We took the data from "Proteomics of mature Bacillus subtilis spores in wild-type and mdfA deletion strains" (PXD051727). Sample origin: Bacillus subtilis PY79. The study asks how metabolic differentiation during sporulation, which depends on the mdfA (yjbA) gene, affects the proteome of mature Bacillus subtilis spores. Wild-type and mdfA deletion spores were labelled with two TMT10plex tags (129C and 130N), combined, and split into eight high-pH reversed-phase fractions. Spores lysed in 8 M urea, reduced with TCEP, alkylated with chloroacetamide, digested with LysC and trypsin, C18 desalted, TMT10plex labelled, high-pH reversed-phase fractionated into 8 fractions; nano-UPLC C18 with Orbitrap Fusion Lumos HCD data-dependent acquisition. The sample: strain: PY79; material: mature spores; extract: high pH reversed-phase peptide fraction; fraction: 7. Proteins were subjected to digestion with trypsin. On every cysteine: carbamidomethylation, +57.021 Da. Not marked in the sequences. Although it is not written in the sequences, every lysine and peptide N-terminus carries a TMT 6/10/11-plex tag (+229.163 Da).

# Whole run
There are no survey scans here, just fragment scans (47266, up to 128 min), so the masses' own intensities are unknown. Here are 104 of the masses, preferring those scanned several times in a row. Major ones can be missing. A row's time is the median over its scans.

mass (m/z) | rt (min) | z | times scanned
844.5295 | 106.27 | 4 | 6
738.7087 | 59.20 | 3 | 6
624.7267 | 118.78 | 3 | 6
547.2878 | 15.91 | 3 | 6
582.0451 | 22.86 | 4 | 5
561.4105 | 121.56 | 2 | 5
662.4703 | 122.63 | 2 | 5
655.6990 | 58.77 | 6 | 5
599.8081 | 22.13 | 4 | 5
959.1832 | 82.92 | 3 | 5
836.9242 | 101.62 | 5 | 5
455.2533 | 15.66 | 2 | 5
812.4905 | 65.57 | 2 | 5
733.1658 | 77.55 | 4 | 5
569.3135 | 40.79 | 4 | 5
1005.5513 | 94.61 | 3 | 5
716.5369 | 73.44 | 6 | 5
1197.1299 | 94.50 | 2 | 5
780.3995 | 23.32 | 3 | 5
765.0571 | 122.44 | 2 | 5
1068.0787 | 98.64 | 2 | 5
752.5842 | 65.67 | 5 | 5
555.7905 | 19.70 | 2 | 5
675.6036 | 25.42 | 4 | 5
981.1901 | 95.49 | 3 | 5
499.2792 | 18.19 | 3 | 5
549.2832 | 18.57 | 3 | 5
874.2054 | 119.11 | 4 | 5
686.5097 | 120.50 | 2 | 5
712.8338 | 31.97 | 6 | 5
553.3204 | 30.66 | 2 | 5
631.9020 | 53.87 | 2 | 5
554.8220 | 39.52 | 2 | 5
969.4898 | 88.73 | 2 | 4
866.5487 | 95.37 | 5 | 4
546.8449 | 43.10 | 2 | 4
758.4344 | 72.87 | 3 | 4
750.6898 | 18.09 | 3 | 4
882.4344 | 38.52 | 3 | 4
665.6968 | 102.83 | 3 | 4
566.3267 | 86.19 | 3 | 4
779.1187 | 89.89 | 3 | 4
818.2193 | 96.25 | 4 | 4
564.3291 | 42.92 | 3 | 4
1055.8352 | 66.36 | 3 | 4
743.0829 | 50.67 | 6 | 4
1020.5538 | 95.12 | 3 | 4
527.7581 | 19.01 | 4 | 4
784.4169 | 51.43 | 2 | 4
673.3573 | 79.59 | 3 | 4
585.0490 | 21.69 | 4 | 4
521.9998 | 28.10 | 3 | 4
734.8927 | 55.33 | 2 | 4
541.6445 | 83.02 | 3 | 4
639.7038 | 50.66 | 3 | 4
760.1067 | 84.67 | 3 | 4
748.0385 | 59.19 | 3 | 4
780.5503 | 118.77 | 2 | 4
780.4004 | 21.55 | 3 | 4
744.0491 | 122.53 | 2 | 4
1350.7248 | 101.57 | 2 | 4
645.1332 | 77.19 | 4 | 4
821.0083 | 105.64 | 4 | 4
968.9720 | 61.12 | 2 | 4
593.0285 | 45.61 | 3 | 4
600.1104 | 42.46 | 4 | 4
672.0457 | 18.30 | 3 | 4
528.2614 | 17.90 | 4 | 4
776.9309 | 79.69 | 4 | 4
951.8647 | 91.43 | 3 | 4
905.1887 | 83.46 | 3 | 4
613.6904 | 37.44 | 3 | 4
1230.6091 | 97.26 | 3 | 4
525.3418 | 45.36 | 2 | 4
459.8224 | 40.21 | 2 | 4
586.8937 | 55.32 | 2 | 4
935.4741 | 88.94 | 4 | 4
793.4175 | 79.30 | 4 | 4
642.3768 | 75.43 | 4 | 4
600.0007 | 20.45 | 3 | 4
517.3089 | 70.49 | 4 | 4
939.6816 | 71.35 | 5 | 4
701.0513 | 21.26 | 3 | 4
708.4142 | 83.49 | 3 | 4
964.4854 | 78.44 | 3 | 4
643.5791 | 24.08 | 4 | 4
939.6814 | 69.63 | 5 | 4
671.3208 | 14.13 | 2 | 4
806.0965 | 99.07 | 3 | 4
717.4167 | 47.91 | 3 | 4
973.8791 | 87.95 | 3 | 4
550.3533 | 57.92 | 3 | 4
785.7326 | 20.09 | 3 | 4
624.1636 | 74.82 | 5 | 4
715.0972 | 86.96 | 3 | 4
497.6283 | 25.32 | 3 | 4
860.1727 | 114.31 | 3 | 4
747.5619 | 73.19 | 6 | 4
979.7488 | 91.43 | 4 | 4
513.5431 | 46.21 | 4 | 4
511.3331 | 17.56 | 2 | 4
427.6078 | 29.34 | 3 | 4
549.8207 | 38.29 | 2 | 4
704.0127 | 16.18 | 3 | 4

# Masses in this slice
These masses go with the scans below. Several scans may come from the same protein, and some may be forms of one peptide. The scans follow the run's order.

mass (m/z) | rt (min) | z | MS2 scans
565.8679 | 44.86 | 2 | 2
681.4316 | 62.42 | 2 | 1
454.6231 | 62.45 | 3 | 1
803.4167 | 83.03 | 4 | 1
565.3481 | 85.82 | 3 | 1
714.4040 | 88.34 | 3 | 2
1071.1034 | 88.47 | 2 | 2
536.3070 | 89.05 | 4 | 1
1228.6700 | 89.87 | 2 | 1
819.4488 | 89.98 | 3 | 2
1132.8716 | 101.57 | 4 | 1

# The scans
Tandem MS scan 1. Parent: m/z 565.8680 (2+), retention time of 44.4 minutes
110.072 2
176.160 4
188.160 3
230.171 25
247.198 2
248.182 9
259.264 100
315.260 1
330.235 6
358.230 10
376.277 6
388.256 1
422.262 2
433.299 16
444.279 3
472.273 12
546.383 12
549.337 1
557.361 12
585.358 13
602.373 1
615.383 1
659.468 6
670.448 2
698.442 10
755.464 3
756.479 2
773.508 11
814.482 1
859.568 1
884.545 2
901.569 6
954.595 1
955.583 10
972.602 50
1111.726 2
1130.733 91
Peak identities:
- whole tag, 230.171
- y4++, 330.235
- b2+, 358.230
- y1+, 376.277
- y2+, 433.299
- a3+, 444.279
- b3+, 472.273
- y3+, 546.383
- p-NH3++, 557.361
- b4+, 585.358
- y4+, 659.468
- a5+, 670.448
- b5+, 698.442
- b6+, 755.464
- y5-NH3+, 756.479
- y5+, 773.508
- p+, 1130.733
Candidates:
1. AGNLLGK (99%)
From: Glycerol-3-phosphate dehydrogenase [NAD(P)+] (gpsA, P46919)

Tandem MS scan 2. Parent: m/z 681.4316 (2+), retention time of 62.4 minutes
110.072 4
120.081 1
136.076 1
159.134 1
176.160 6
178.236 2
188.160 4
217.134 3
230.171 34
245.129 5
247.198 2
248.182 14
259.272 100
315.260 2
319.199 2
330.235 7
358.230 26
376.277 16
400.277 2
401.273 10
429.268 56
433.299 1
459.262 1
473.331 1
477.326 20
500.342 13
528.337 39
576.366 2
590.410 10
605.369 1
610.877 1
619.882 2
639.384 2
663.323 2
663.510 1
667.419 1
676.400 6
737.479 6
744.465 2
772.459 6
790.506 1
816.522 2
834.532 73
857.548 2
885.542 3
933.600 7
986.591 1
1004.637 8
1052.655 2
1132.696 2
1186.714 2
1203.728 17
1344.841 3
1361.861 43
Peak identities:
- Imm-F, 120.081
- int PF-CO, 217.134
- whole tag, 230.171
- int PF, 245.129
- a1+, 330.235
- b1+, 358.230
- y1+, 376.277
- a2+, 401.273
- b2+, 429.268
- int PFIT, 459.262
- y2+, 477.326
- a3+, 500.342
- b3+, 528.337
- y3+, 590.410
- y4+, 737.479
- a5+, 744.465
- b5+, 772.459
- y5-H2O+, 816.522
- y5+, 834.532
- a6+, 857.548
- b6+, 885.542
- y6+, 933.600
- b7+, 986.591
- y7+, 1004.637
- p+, 1361.861
Candidates:
1. QAVPFITK (99%)
From: Glycerol-3-phosphate dehydrogenase [NAD(P)+] (gpsA, P46919)

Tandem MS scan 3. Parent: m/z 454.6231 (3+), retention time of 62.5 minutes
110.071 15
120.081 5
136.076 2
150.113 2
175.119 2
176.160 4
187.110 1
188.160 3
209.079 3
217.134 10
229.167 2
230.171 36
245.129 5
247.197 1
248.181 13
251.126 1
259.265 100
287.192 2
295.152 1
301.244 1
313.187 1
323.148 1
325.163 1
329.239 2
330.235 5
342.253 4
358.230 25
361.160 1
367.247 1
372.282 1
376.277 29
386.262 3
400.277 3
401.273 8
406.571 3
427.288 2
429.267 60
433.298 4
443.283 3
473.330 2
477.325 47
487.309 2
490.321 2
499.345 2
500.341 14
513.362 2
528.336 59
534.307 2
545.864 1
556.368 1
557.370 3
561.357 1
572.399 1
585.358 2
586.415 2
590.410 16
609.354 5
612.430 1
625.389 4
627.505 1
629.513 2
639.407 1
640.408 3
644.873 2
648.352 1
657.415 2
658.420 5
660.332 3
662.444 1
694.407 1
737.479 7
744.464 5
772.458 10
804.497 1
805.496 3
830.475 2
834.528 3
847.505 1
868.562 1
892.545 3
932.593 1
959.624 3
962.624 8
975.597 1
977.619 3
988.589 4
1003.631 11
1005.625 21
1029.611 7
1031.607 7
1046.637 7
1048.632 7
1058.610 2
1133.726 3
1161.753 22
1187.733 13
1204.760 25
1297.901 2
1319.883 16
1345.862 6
The same neutral mass as scan 2, at another charge and at about the same time. Shared peaks include that scan's b2+, b3+, b5+, y1+, y2+, y3+, y4+ and y5+.
Peak identities:
- Imm-F, 120.081
- whole tag, 230.171
- y3-NH3++, 287.192
- a1+, 330.235
- b1+, 358.230
- y1+, 376.277
- a2+, 401.273
- b2+, 429.267
- y2+, 477.325
- a3+, 500.341
- b3+, 528.336
- y3-H2O+, 572.399
- y3+, 590.410
- b4+, 625.389
- y4+, 737.479
- a5+, 744.464
- b5+, 772.458
- y5+, 834.528
Candidates:
1. QAVPFITK (99%)
From: Glycerol-3-phosphate dehydrogenase [NAD(P)+] (gpsA, P46919)

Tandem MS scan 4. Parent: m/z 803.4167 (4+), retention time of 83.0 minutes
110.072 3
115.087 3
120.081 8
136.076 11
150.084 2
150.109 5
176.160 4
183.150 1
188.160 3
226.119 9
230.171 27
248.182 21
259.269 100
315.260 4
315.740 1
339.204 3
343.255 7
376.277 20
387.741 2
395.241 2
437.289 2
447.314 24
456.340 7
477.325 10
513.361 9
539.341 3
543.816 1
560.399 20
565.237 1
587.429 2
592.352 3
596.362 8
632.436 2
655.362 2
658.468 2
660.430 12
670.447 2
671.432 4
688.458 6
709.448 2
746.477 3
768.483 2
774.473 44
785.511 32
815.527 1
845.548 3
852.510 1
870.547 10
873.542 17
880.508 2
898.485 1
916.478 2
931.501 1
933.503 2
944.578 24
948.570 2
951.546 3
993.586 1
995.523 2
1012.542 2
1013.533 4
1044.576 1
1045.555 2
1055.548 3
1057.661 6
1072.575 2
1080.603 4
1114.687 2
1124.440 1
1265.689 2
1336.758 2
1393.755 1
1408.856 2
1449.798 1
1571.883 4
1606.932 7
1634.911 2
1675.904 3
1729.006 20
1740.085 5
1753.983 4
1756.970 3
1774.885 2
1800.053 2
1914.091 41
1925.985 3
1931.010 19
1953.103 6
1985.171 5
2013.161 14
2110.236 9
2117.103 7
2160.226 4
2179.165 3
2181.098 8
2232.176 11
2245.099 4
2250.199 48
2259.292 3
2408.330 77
Peak identities:
- Imm-H, 110.072
- Imm-F, 120.081
- Imm-Y, 136.076
- whole tag, 230.171
- a1+, 315.260
- int PQL, 339.204
- b1+, 343.255
- y1+, 376.277
- y2+, 447.314
- b2+, 456.340
- b3+, 513.361
- y3+, 560.399
- a4+, 632.436
- b4+, 660.430
- y4-H2O+, 670.447
- y4-NH3+, 671.432
- y4+, 688.458
- a5+, 746.477
- y5-NH3+, 768.483
- b5+, 774.473
- y5+, 785.511
- a6+, 845.548
- b6+, 873.542
- b7+, 944.578
- y6+, 948.570
- b8+, 1057.661
- b9+, 1114.687
- y11+, 1393.755
- b18-CH4SO+, 1925.985
- b21-H2O+, 2245.099
Candidates:
1. LIGFNVAIGGGM[Oxidation]GM[Oxidation]THGDTATYPQLAK (90%)
From: Sulfite reductase [NADPH] hemoprotein beta-component (cysI, O32213)

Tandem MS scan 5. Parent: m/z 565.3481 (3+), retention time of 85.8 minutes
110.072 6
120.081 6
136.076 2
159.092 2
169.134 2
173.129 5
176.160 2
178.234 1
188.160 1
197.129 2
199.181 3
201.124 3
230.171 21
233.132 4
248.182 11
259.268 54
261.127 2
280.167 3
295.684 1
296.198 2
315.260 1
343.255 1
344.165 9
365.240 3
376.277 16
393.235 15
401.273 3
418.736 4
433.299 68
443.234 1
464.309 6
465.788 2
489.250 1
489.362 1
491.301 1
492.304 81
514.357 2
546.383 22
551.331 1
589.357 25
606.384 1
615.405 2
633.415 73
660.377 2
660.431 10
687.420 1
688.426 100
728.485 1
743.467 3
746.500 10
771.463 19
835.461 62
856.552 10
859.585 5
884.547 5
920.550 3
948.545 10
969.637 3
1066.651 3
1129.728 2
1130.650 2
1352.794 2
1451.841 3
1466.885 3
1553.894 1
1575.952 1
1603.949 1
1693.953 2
Peak identities:
- Imm-Y, 136.076
- int VP-CO, 169.134
- int IS-CO, 173.129
- int VP, 197.129
- int IS, 201.124
- whole tag, 230.171
- int M[Oxidation]L-CO, 233.132
- int M[Oxidation]L, 261.127
- int VPV, 296.198
- int PVM[Oxidation], 344.165
- a1+, 365.240
- y1+, 376.277
- b1+, 393.235
- y2+, 433.299
- int VPVM[Oxidation], 443.234
- a2+, 464.309
- b2+, 492.304
- y3+, 546.383
- b3+, 589.357
- y4-H2O+, 615.405
- y4+, 633.415
- a4+, 660.431
- b4+, 688.426
- y5-H2O+, 728.485
- y5+, 746.500
- b5-CH4SO+, 771.463
- b5+, 835.461
- y6+, 859.585
- b6-CH4SO+, 884.547
- a6+, 920.550
- b6+, 948.545
- b8-H2O+, 1130.650
Candidates:
1. YVPVM[Oxidation]LISIGK (80%)
2. YVPVM[Oxidation]LLSIGK (15%)
From: Putative NAD(P)H nitroreductase YodC (yodC, P81102) (or a close relative)

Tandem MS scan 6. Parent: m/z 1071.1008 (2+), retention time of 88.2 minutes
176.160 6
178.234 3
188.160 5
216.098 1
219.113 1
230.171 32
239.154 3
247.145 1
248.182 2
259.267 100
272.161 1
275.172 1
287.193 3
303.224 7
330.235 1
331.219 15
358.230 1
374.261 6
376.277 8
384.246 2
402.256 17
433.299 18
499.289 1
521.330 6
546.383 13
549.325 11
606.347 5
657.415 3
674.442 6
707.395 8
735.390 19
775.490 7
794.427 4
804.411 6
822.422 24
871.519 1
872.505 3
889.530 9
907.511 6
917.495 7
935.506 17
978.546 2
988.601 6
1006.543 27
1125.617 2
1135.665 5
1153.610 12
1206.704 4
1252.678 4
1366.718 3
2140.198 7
Peak identities:
- int NT, 216.098
- int AF, 219.113
- whole tag, 230.171
- int FV, 247.145
- int SLA, 272.161
- a1+, 303.224
- b1+, 331.219
- a2+, 374.261
- y1+, 376.277
- b2-H2O+, 384.246
- b2+, 402.256
- y2+, 433.299
- a3+, 521.330
- y3+, 546.383
- b3+, 549.325
- b4+, 606.347
- y4-NH3+, 657.415
- y4+, 674.442
- a5+, 707.395
- b5+, 735.390
- y5+, 775.490
- a6+, 794.427
- b6-H2O+, 804.411
- b6+, 822.422
- y6-H2O+, 871.519
- y6-NH3+, 872.505
- y6+, 889.530
- a7+, 907.511
- b7-H2O+, 917.495
- b7+, 935.506
- a8+, 978.546
- y7+, 988.601
- b8+, 1006.543
- a9+, 1125.617
- y8+, 1135.665
- b9+, 1153.610
- y9+, 1206.704
- b10+, 1252.678
- b11+, 1366.718
Candidates:
1. TAFGESLAFVNTQLGK (99%)
From: 1-pyrroline-5-carboxylate dehydrogenase (rocA, P39634)

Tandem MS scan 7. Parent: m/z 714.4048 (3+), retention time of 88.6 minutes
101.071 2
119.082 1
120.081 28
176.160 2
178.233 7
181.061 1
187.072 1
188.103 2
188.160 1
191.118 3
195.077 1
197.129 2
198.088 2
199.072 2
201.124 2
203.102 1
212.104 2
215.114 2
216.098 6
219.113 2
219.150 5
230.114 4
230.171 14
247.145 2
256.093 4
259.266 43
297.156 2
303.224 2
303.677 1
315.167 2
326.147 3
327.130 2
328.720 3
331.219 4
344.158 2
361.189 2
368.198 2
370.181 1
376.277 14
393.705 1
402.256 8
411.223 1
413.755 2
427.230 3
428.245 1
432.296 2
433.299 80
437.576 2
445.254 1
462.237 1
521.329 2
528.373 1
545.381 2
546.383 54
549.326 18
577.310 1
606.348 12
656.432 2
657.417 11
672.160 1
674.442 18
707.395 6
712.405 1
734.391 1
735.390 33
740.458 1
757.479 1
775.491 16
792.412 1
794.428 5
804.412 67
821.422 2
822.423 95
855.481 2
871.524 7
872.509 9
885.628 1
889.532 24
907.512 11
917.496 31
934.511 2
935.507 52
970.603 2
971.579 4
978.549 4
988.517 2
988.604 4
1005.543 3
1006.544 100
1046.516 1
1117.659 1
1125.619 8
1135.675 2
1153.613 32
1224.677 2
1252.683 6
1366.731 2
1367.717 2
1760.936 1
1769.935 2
The same neutral mass as scan 6, at another charge and at about the same time. Shared peaks include that scan's y1+, y2+, y3+, y4+, y5+, y6+, y7+ and y8+.
Peak identities:
- Imm-Q, 101.071
- Imm-F, 120.081
- int GE, 187.072
- int NT-CO, 188.103
- int AF-CO, 191.118
- int NT-H2O, 198.088
- int SL, 201.124
- int TQ-H2O, 212.104
- int NT, 216.098
- int AF, 219.113
- int FV-CO, 219.150
- int TQ, 230.114
- whole tag, 230.171
- int FV, 247.145
- int VNT-H2O, 297.156
- a1+, 303.224
- int VNT, 315.167
- int NTQ-H2O, 326.147
- b1+, 331.219
- int NTQ, 344.158
- int FVN, 361.189
- y1+, 376.277
- b2+, 402.256
- y2+, 433.299
- int FVNT, 462.237
- a3+, 521.329
- y3-H2O+, 528.373
- y3+, 546.383
- b3+, 549.326
- b4+, 606.348
- y4-H2O+, 656.432
- y4-NH3+, 657.417
- y4+, 674.442
- a5+, 707.395
- b5+, 735.390
- y5-H2O+, 757.479
- y5+, 775.491
- a6+, 794.428
- b6-H2O+, 804.412
- b6+, 822.423
- y6-H2O+, 871.524
- y6-NH3+, 872.509
- y6+, 889.532
- a7+, 907.512
- b7-H2O+, 917.496
- b7+, 935.507
- y7-NH3+, 971.579
- a8+, 978.549
- y7+, 988.604
- b8+, 1006.544
- y8-H2O+, 1117.659
- a9+, 1125.619
- y8+, 1135.675
- b9+, 1153.613
- b10+, 1252.683
- b11+, 1366.731
Candidates:
1. TAFGESLAFVNTQLGK (99%)
From: 1-pyrroline-5-carboxylate dehydrogenase (rocA, P39634)

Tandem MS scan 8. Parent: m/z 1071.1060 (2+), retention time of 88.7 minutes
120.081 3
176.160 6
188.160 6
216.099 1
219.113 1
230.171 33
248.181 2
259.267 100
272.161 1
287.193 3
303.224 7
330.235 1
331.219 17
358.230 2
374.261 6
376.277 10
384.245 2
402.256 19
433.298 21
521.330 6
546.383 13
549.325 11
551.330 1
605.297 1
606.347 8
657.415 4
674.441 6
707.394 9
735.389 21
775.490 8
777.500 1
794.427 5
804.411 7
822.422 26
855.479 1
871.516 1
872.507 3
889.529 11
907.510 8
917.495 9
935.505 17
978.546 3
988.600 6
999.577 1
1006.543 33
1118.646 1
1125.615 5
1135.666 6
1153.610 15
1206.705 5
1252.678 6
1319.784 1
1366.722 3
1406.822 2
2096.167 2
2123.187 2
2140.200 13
Same neutral mass as scan 7, in a different charge state and at about the same time. Shared peaks include that scan's y1+, y2+, y3+, y4+, y5+, y6+, y7+ and y8+.
Peak identities:
- Imm-F, 120.081
- int NT, 216.099
- int AF, 219.113
- whole tag, 230.171
- int SLA, 272.161
- a1+, 303.224
- b1+, 331.219
- a2+, 374.261
- y1+, 376.277
- b2-H2O+, 384.245
- b2+, 402.256
- y2+, 433.298
- a3+, 521.330
- y3+, 546.383
- b3+, 549.325
- b4+, 606.347
- y4-NH3+, 657.415
- y4+, 674.441
- a5+, 707.394
- b5+, 735.389
- y5+, 775.490
- a6+, 794.427
- b6-H2O+, 804.411
- b6+, 822.422
- y6-H2O+, 871.516
- y6-NH3+, 872.507
- y6+, 889.529
- a7+, 907.510
- b7-H2O+, 917.495
- b7+, 935.505
- a8+, 978.546
- y7+, 988.600
- b8+, 1006.543
- y8-NH3+, 1118.646
- a9+, 1125.615
- y8+, 1135.666
- b9+, 1153.610
- y9+, 1206.705
- b10+, 1252.678
- y10+, 1319.784
- b11+, 1366.722
- y11+, 1406.822
Candidates:
1. TAFGESLAFVNTQLGK (99%)
From: 1-pyrroline-5-carboxylate dehydrogenase (rocA, P39634)

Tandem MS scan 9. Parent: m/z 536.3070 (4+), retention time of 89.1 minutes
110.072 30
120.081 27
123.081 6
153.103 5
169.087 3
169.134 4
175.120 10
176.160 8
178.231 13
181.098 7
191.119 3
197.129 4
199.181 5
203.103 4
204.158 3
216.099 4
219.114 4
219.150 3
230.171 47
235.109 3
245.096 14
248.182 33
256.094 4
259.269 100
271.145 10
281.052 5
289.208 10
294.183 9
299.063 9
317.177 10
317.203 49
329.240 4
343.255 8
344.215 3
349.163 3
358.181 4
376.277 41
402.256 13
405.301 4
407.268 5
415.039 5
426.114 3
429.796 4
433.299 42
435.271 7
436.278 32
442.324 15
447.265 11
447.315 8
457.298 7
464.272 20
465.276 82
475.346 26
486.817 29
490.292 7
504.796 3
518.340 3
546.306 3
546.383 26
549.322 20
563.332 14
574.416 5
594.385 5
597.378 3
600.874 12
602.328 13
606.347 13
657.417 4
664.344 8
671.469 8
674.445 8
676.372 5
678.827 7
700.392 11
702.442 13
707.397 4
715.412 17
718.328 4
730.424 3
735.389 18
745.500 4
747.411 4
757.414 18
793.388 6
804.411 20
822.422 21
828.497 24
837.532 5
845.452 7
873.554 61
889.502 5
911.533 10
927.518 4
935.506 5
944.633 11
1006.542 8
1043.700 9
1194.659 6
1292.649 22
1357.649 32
Peak identities:
- Imm-F, 120.081
- whole tag, 230.171
- y1+, 376.277
- b2+, 402.256
- y2+, 433.299
- y3+, 546.383
- b3+, 549.322
- b4+, 606.347
- y4-NH3+, 657.417
- y4+, 674.445
- a5+, 707.397
- b5+, 735.389
- b6-H2O+, 804.411
- b6+, 822.422
- b7+, 935.506
- b8+, 1006.542
Candidates:
1. TAFGESLAFVNTQLGK as its M+1 isotope (98%)
From: 1-pyrroline-5-carboxylate dehydrogenase (rocA, P39634)

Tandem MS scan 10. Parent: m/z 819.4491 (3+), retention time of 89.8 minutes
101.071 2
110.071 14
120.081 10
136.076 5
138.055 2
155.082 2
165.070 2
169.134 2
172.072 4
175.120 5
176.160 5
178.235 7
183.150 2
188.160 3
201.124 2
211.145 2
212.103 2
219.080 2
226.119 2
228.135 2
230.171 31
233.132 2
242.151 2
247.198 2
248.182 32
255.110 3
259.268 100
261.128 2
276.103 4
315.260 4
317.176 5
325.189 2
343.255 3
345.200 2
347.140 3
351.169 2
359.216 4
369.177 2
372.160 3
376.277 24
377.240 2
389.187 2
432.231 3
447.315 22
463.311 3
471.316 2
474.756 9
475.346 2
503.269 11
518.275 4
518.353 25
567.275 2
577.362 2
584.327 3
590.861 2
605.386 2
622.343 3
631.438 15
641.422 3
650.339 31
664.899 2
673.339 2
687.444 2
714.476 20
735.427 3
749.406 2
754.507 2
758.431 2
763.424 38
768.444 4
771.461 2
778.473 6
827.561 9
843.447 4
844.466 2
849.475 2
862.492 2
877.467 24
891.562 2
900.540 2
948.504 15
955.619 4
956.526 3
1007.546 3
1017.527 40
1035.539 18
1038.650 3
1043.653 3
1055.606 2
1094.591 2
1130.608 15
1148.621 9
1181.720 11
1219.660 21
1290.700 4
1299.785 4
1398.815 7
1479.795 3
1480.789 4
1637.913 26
Peak identities:
- Imm-Q, 101.071
- Imm-F, 120.081
- int SL, 201.124
- int AM[Oxidation], 219.080
- int LN, 228.135
- whole tag, 230.171
- int LM[Oxidation]-CO, 233.132
- int QL, 242.151
- int LM[Oxidation], 261.128
- int M[Oxidation]Q, 276.103
- b1+, 345.200
- int AM[Oxidation]Q, 347.140
- y1+, 376.277
- int M[Oxidation]QL, 389.187
- b2+, 432.231
- y2+, 447.315
- b3+, 503.269
- y3+, 518.353
- a4+, 622.343
- y4+, 631.438
- b4+, 650.339
- y5-CH4SO+, 714.476
- a5+, 735.427
- b5+, 763.424
- y5+, 778.473
- y6-CH4SO+, 827.561
- a6+, 849.475
- b6+, 877.467
- y6+, 891.562
- b7+, 948.504
- y7-CH4SO+, 955.619
- a8+, 1007.546
- b8-H2O+, 1017.527
- b8+, 1035.539
- b9-H2O+, 1130.608
- b9+, 1148.621
- b10+, 1219.660
- b11+, 1290.700
Candidates:
1. DSAFLNASLAAM[Oxidation]QLM[Oxidation]IAAK (99%)
From: Putative NAD(P)H nitroreductase YodC (yodC, P81102)

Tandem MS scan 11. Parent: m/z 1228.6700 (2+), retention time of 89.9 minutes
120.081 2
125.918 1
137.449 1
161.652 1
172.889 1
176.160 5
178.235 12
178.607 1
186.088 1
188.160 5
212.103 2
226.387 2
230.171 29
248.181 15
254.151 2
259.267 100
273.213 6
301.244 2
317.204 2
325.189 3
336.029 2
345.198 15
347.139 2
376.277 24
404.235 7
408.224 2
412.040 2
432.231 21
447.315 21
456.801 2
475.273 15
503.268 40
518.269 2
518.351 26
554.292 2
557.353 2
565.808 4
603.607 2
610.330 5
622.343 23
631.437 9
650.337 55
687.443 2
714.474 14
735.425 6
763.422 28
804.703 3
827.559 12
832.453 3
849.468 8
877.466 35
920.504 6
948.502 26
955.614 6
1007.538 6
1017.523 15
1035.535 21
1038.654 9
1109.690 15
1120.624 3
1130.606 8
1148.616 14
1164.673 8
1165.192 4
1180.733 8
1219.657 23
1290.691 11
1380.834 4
Same neutral mass as scan 10, at another charge and at about the same time. Recurring here: scan 10's b8+, b9+, b10+, b11+, y1+, y2+, y3+ and y4+.
Peak identities:
- Imm-F, 120.081
- int NA, 186.088
- whole tag, 230.171
- a1+, 317.204
- b1+, 345.198
- int AM[Oxidation]Q, 347.139
- y1+, 376.277
- a2+, 404.235
- b2+, 432.231
- y2+, 447.315
- a3+, 475.273
- b3+, 503.268
- y3+, 518.351
- a4+, 622.343
- y4+, 631.437
- b4+, 650.337
- y5-CH4SO+, 714.474
- a5+, 735.425
- b5+, 763.422
- y6-CH4SO+, 827.559
- a6+, 849.468
- b6+, 877.466
- a7+, 920.504
- b7+, 948.502
- y7-CH4SO+, 955.614
- a8+, 1007.538
- b8-H2O+, 1017.523
- b8+, 1035.535
- a9+, 1120.624
- b9-H2O+, 1130.606
- b9+, 1148.616
- b10+, 1219.657
- b11+, 1290.691
Candidates:
1. DSAFLNASLAAM[Oxidation]QLM[Oxidation]IAAK (99%)
From: Putative NAD(P)H nitroreductase YodC (yodC, P81102)

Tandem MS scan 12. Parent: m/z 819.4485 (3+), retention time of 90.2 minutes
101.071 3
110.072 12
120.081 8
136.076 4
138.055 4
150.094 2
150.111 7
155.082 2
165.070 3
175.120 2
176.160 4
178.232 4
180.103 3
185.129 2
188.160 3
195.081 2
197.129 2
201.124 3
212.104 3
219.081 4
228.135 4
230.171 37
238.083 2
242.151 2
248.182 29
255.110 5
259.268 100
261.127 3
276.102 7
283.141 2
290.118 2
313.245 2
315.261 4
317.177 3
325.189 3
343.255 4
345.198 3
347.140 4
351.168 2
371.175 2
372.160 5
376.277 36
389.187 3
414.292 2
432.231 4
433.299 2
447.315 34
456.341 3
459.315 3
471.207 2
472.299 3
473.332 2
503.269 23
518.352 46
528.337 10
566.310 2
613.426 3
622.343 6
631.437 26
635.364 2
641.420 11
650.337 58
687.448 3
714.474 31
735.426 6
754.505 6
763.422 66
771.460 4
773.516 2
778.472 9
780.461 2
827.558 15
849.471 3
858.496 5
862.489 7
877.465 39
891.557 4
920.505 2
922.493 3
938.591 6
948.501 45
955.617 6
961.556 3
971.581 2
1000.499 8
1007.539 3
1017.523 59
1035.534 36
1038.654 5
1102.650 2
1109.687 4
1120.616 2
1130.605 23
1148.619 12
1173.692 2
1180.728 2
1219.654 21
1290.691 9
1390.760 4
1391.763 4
The same neutral mass as scan 11, in a different charge state and at about the same time. The peaks in common include that scan's b8+, b9+, b10+, b11+, y1+, y2+, y3+ and y4+.
Peak identities:
- Imm-Q, 101.071
- Imm-F, 120.081
- int LA, 185.129
- int SL, 201.124
- int AM[Oxidation], 219.081
- int LN, 228.135
- whole tag, 230.171
- int QL, 242.151
- int LM[Oxidation], 261.127
- int M[Oxidation]Q, 276.102
- int AAM[Oxidation], 290.118
- b1+, 345.198
- int AM[Oxidation]Q, 347.140
- y1+, 376.277
- int M[Oxidation]QL, 389.187
- b2+, 432.231
- y2+, 447.315
- b3+, 503.269
- y3+, 518.352
- y4-H2O+, 613.426
- a4+, 622.343
- y4+, 631.437
- b4+, 650.337
- y5-CH4SO+, 714.474
- a5+, 735.426
- b5+, 763.422
- y5+, 778.472
- y6-CH4SO+, 827.558
- a6+, 849.471
- b6+, 877.465
- y6+, 891.557
- a7+, 920.505
- b7+, 948.501
- y7-CH4SO+, 955.617
- a8+, 1007.539
- b8-H2O+, 1017.523
- b8+, 1035.534
- y8-CH4SO+, 1102.650
- b9-H2O+, 1130.605
- b9+, 1148.619
- y9-CH4SO+, 1173.692
- b10+, 1219.654
- b11+, 1290.691
Candidates:
1. DSAFLNASLAAM[Oxidation]QLM[Oxidation]IAAK (99%)
From: Putative NAD(P)H nitroreductase YodC (yodC, P81102)

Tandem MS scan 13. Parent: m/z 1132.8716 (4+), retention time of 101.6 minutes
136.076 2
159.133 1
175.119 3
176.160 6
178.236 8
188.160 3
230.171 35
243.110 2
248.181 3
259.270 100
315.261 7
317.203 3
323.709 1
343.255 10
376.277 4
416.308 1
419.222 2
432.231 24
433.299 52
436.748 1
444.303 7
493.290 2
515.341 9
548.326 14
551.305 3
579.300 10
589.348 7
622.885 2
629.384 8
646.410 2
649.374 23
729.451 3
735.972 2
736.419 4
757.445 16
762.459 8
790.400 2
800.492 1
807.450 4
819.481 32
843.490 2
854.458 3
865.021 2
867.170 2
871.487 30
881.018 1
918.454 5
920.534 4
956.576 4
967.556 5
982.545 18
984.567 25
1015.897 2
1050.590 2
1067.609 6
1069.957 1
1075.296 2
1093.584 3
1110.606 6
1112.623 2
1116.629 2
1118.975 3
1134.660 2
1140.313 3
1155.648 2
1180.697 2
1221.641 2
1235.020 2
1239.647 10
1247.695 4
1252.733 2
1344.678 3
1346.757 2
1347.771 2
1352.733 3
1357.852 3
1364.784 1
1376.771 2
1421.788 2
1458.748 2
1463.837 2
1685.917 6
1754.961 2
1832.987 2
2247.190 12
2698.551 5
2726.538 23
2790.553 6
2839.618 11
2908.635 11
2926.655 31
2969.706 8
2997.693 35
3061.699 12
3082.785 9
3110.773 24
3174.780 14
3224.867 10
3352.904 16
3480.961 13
Peak identities:
- Imm-Y, 136.076
- whole tag, 230.171
- a1+, 315.261
- b1+, 343.255
- y1+, 376.277
- a2+, 416.308
- y2+, 433.299
- b2+, 444.303
- b3+, 515.341
- y3+, 548.326
- b4+, 629.384
- y4+, 649.374
- a5+, 729.451
- b5+, 757.445
- y5+, 762.459
- y6+, 819.481
- a6+, 843.490
- b6-NH3+, 854.458
- b6+, 871.487
- a7+, 956.576
- y7+, 982.545
- b7+, 984.567
- b8-CH4SO+, 1067.609
- y8-NH3+, 1093.584
- y8+, 1110.606
- b9-CH4SO+, 1180.697
- y9-H2O+, 1221.641
- y9+, 1239.647
- y10+, 1352.733
- b19-CH4SO+, 2726.538
- b19+, 2790.553
- b20-CH4SO+, 2839.618
- b21-CH4SO+, 2926.655
- b22-CH4SO+, 2997.693
- b22+, 3061.699
- b23-CH4SO+, 3110.773
- b23+, 3174.780
- b25-CH4SO+, 3352.904
- b26-CH4SO+, 3480.961
Candidates:
1. LTANQNLM[Oxidation]IANVSSDKKEEISALIEQYGLTDGK as its M+2 isotope (90%)
2. LTANQNLM[Oxidation]IAN[Deamidated]VSSDKKEEISALIEQYGLTDGK as its M+1 isotope (10%)
From: Sulfite reductase [NADPH] hemoprotein beta-component (cysI, O32213)

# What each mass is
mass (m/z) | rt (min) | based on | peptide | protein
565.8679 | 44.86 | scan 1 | AGNLLGK | gpsA
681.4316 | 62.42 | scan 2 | QAVPFITK | gpsA
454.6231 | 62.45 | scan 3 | QAVPFITK | gpsA
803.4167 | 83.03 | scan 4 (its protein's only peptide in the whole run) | LIGFNVAIGGGM[Oxidation]GM[Oxidation]THGDTATYPQLAK | cysI (rests on one peptide)
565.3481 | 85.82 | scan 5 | YVPVM[Oxidation]LISIGK (I or L uncertain) | yodC (or a close relative)
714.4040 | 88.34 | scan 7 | TAFGESLAFVNTQLGK | rocA
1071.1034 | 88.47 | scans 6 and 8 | TAFGESLAFVNTQLGK | rocA
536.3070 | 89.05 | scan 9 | TAFGESLAFVNTQLGK as its M+1 isotope | rocA
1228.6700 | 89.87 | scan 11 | DSAFLNASLAAM[Oxidation]QLM[Oxidation]IAAK | yodC
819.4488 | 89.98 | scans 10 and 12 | DSAFLNASLAAM[Oxidation]QLM[Oxidation]IAAK | yodC
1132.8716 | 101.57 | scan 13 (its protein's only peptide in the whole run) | LTANQNLM[Oxidation]IANVSSDKKEEISALIEQYGLTDGK as its M+2 isotope | cysI (rests on one peptide)

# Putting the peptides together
- Scans 1, 2 and 3: 2 peptides of Glycerol-3-phosphate dehydrogenase [NAD(P)+] (gpsA, P46919). These scans cover residues 90-97 and 260-266 of its 345 residues.
- Scans 4 and 13: 2 peptides of Sulfite reductase [NADPH] hemoprotein beta-component (cysI, O32213). These scans cover residues 246-272 and 392-424 of its 571 residues.
- Scans 5, 10, 11 and 12: 2 peptides of Putative NAD(P)H nitroreductase YodC (yodC, P81102). These scans cover residues 127-145 and 172-182 of its 202 residues. 1 of the peptides could also come from a close relative.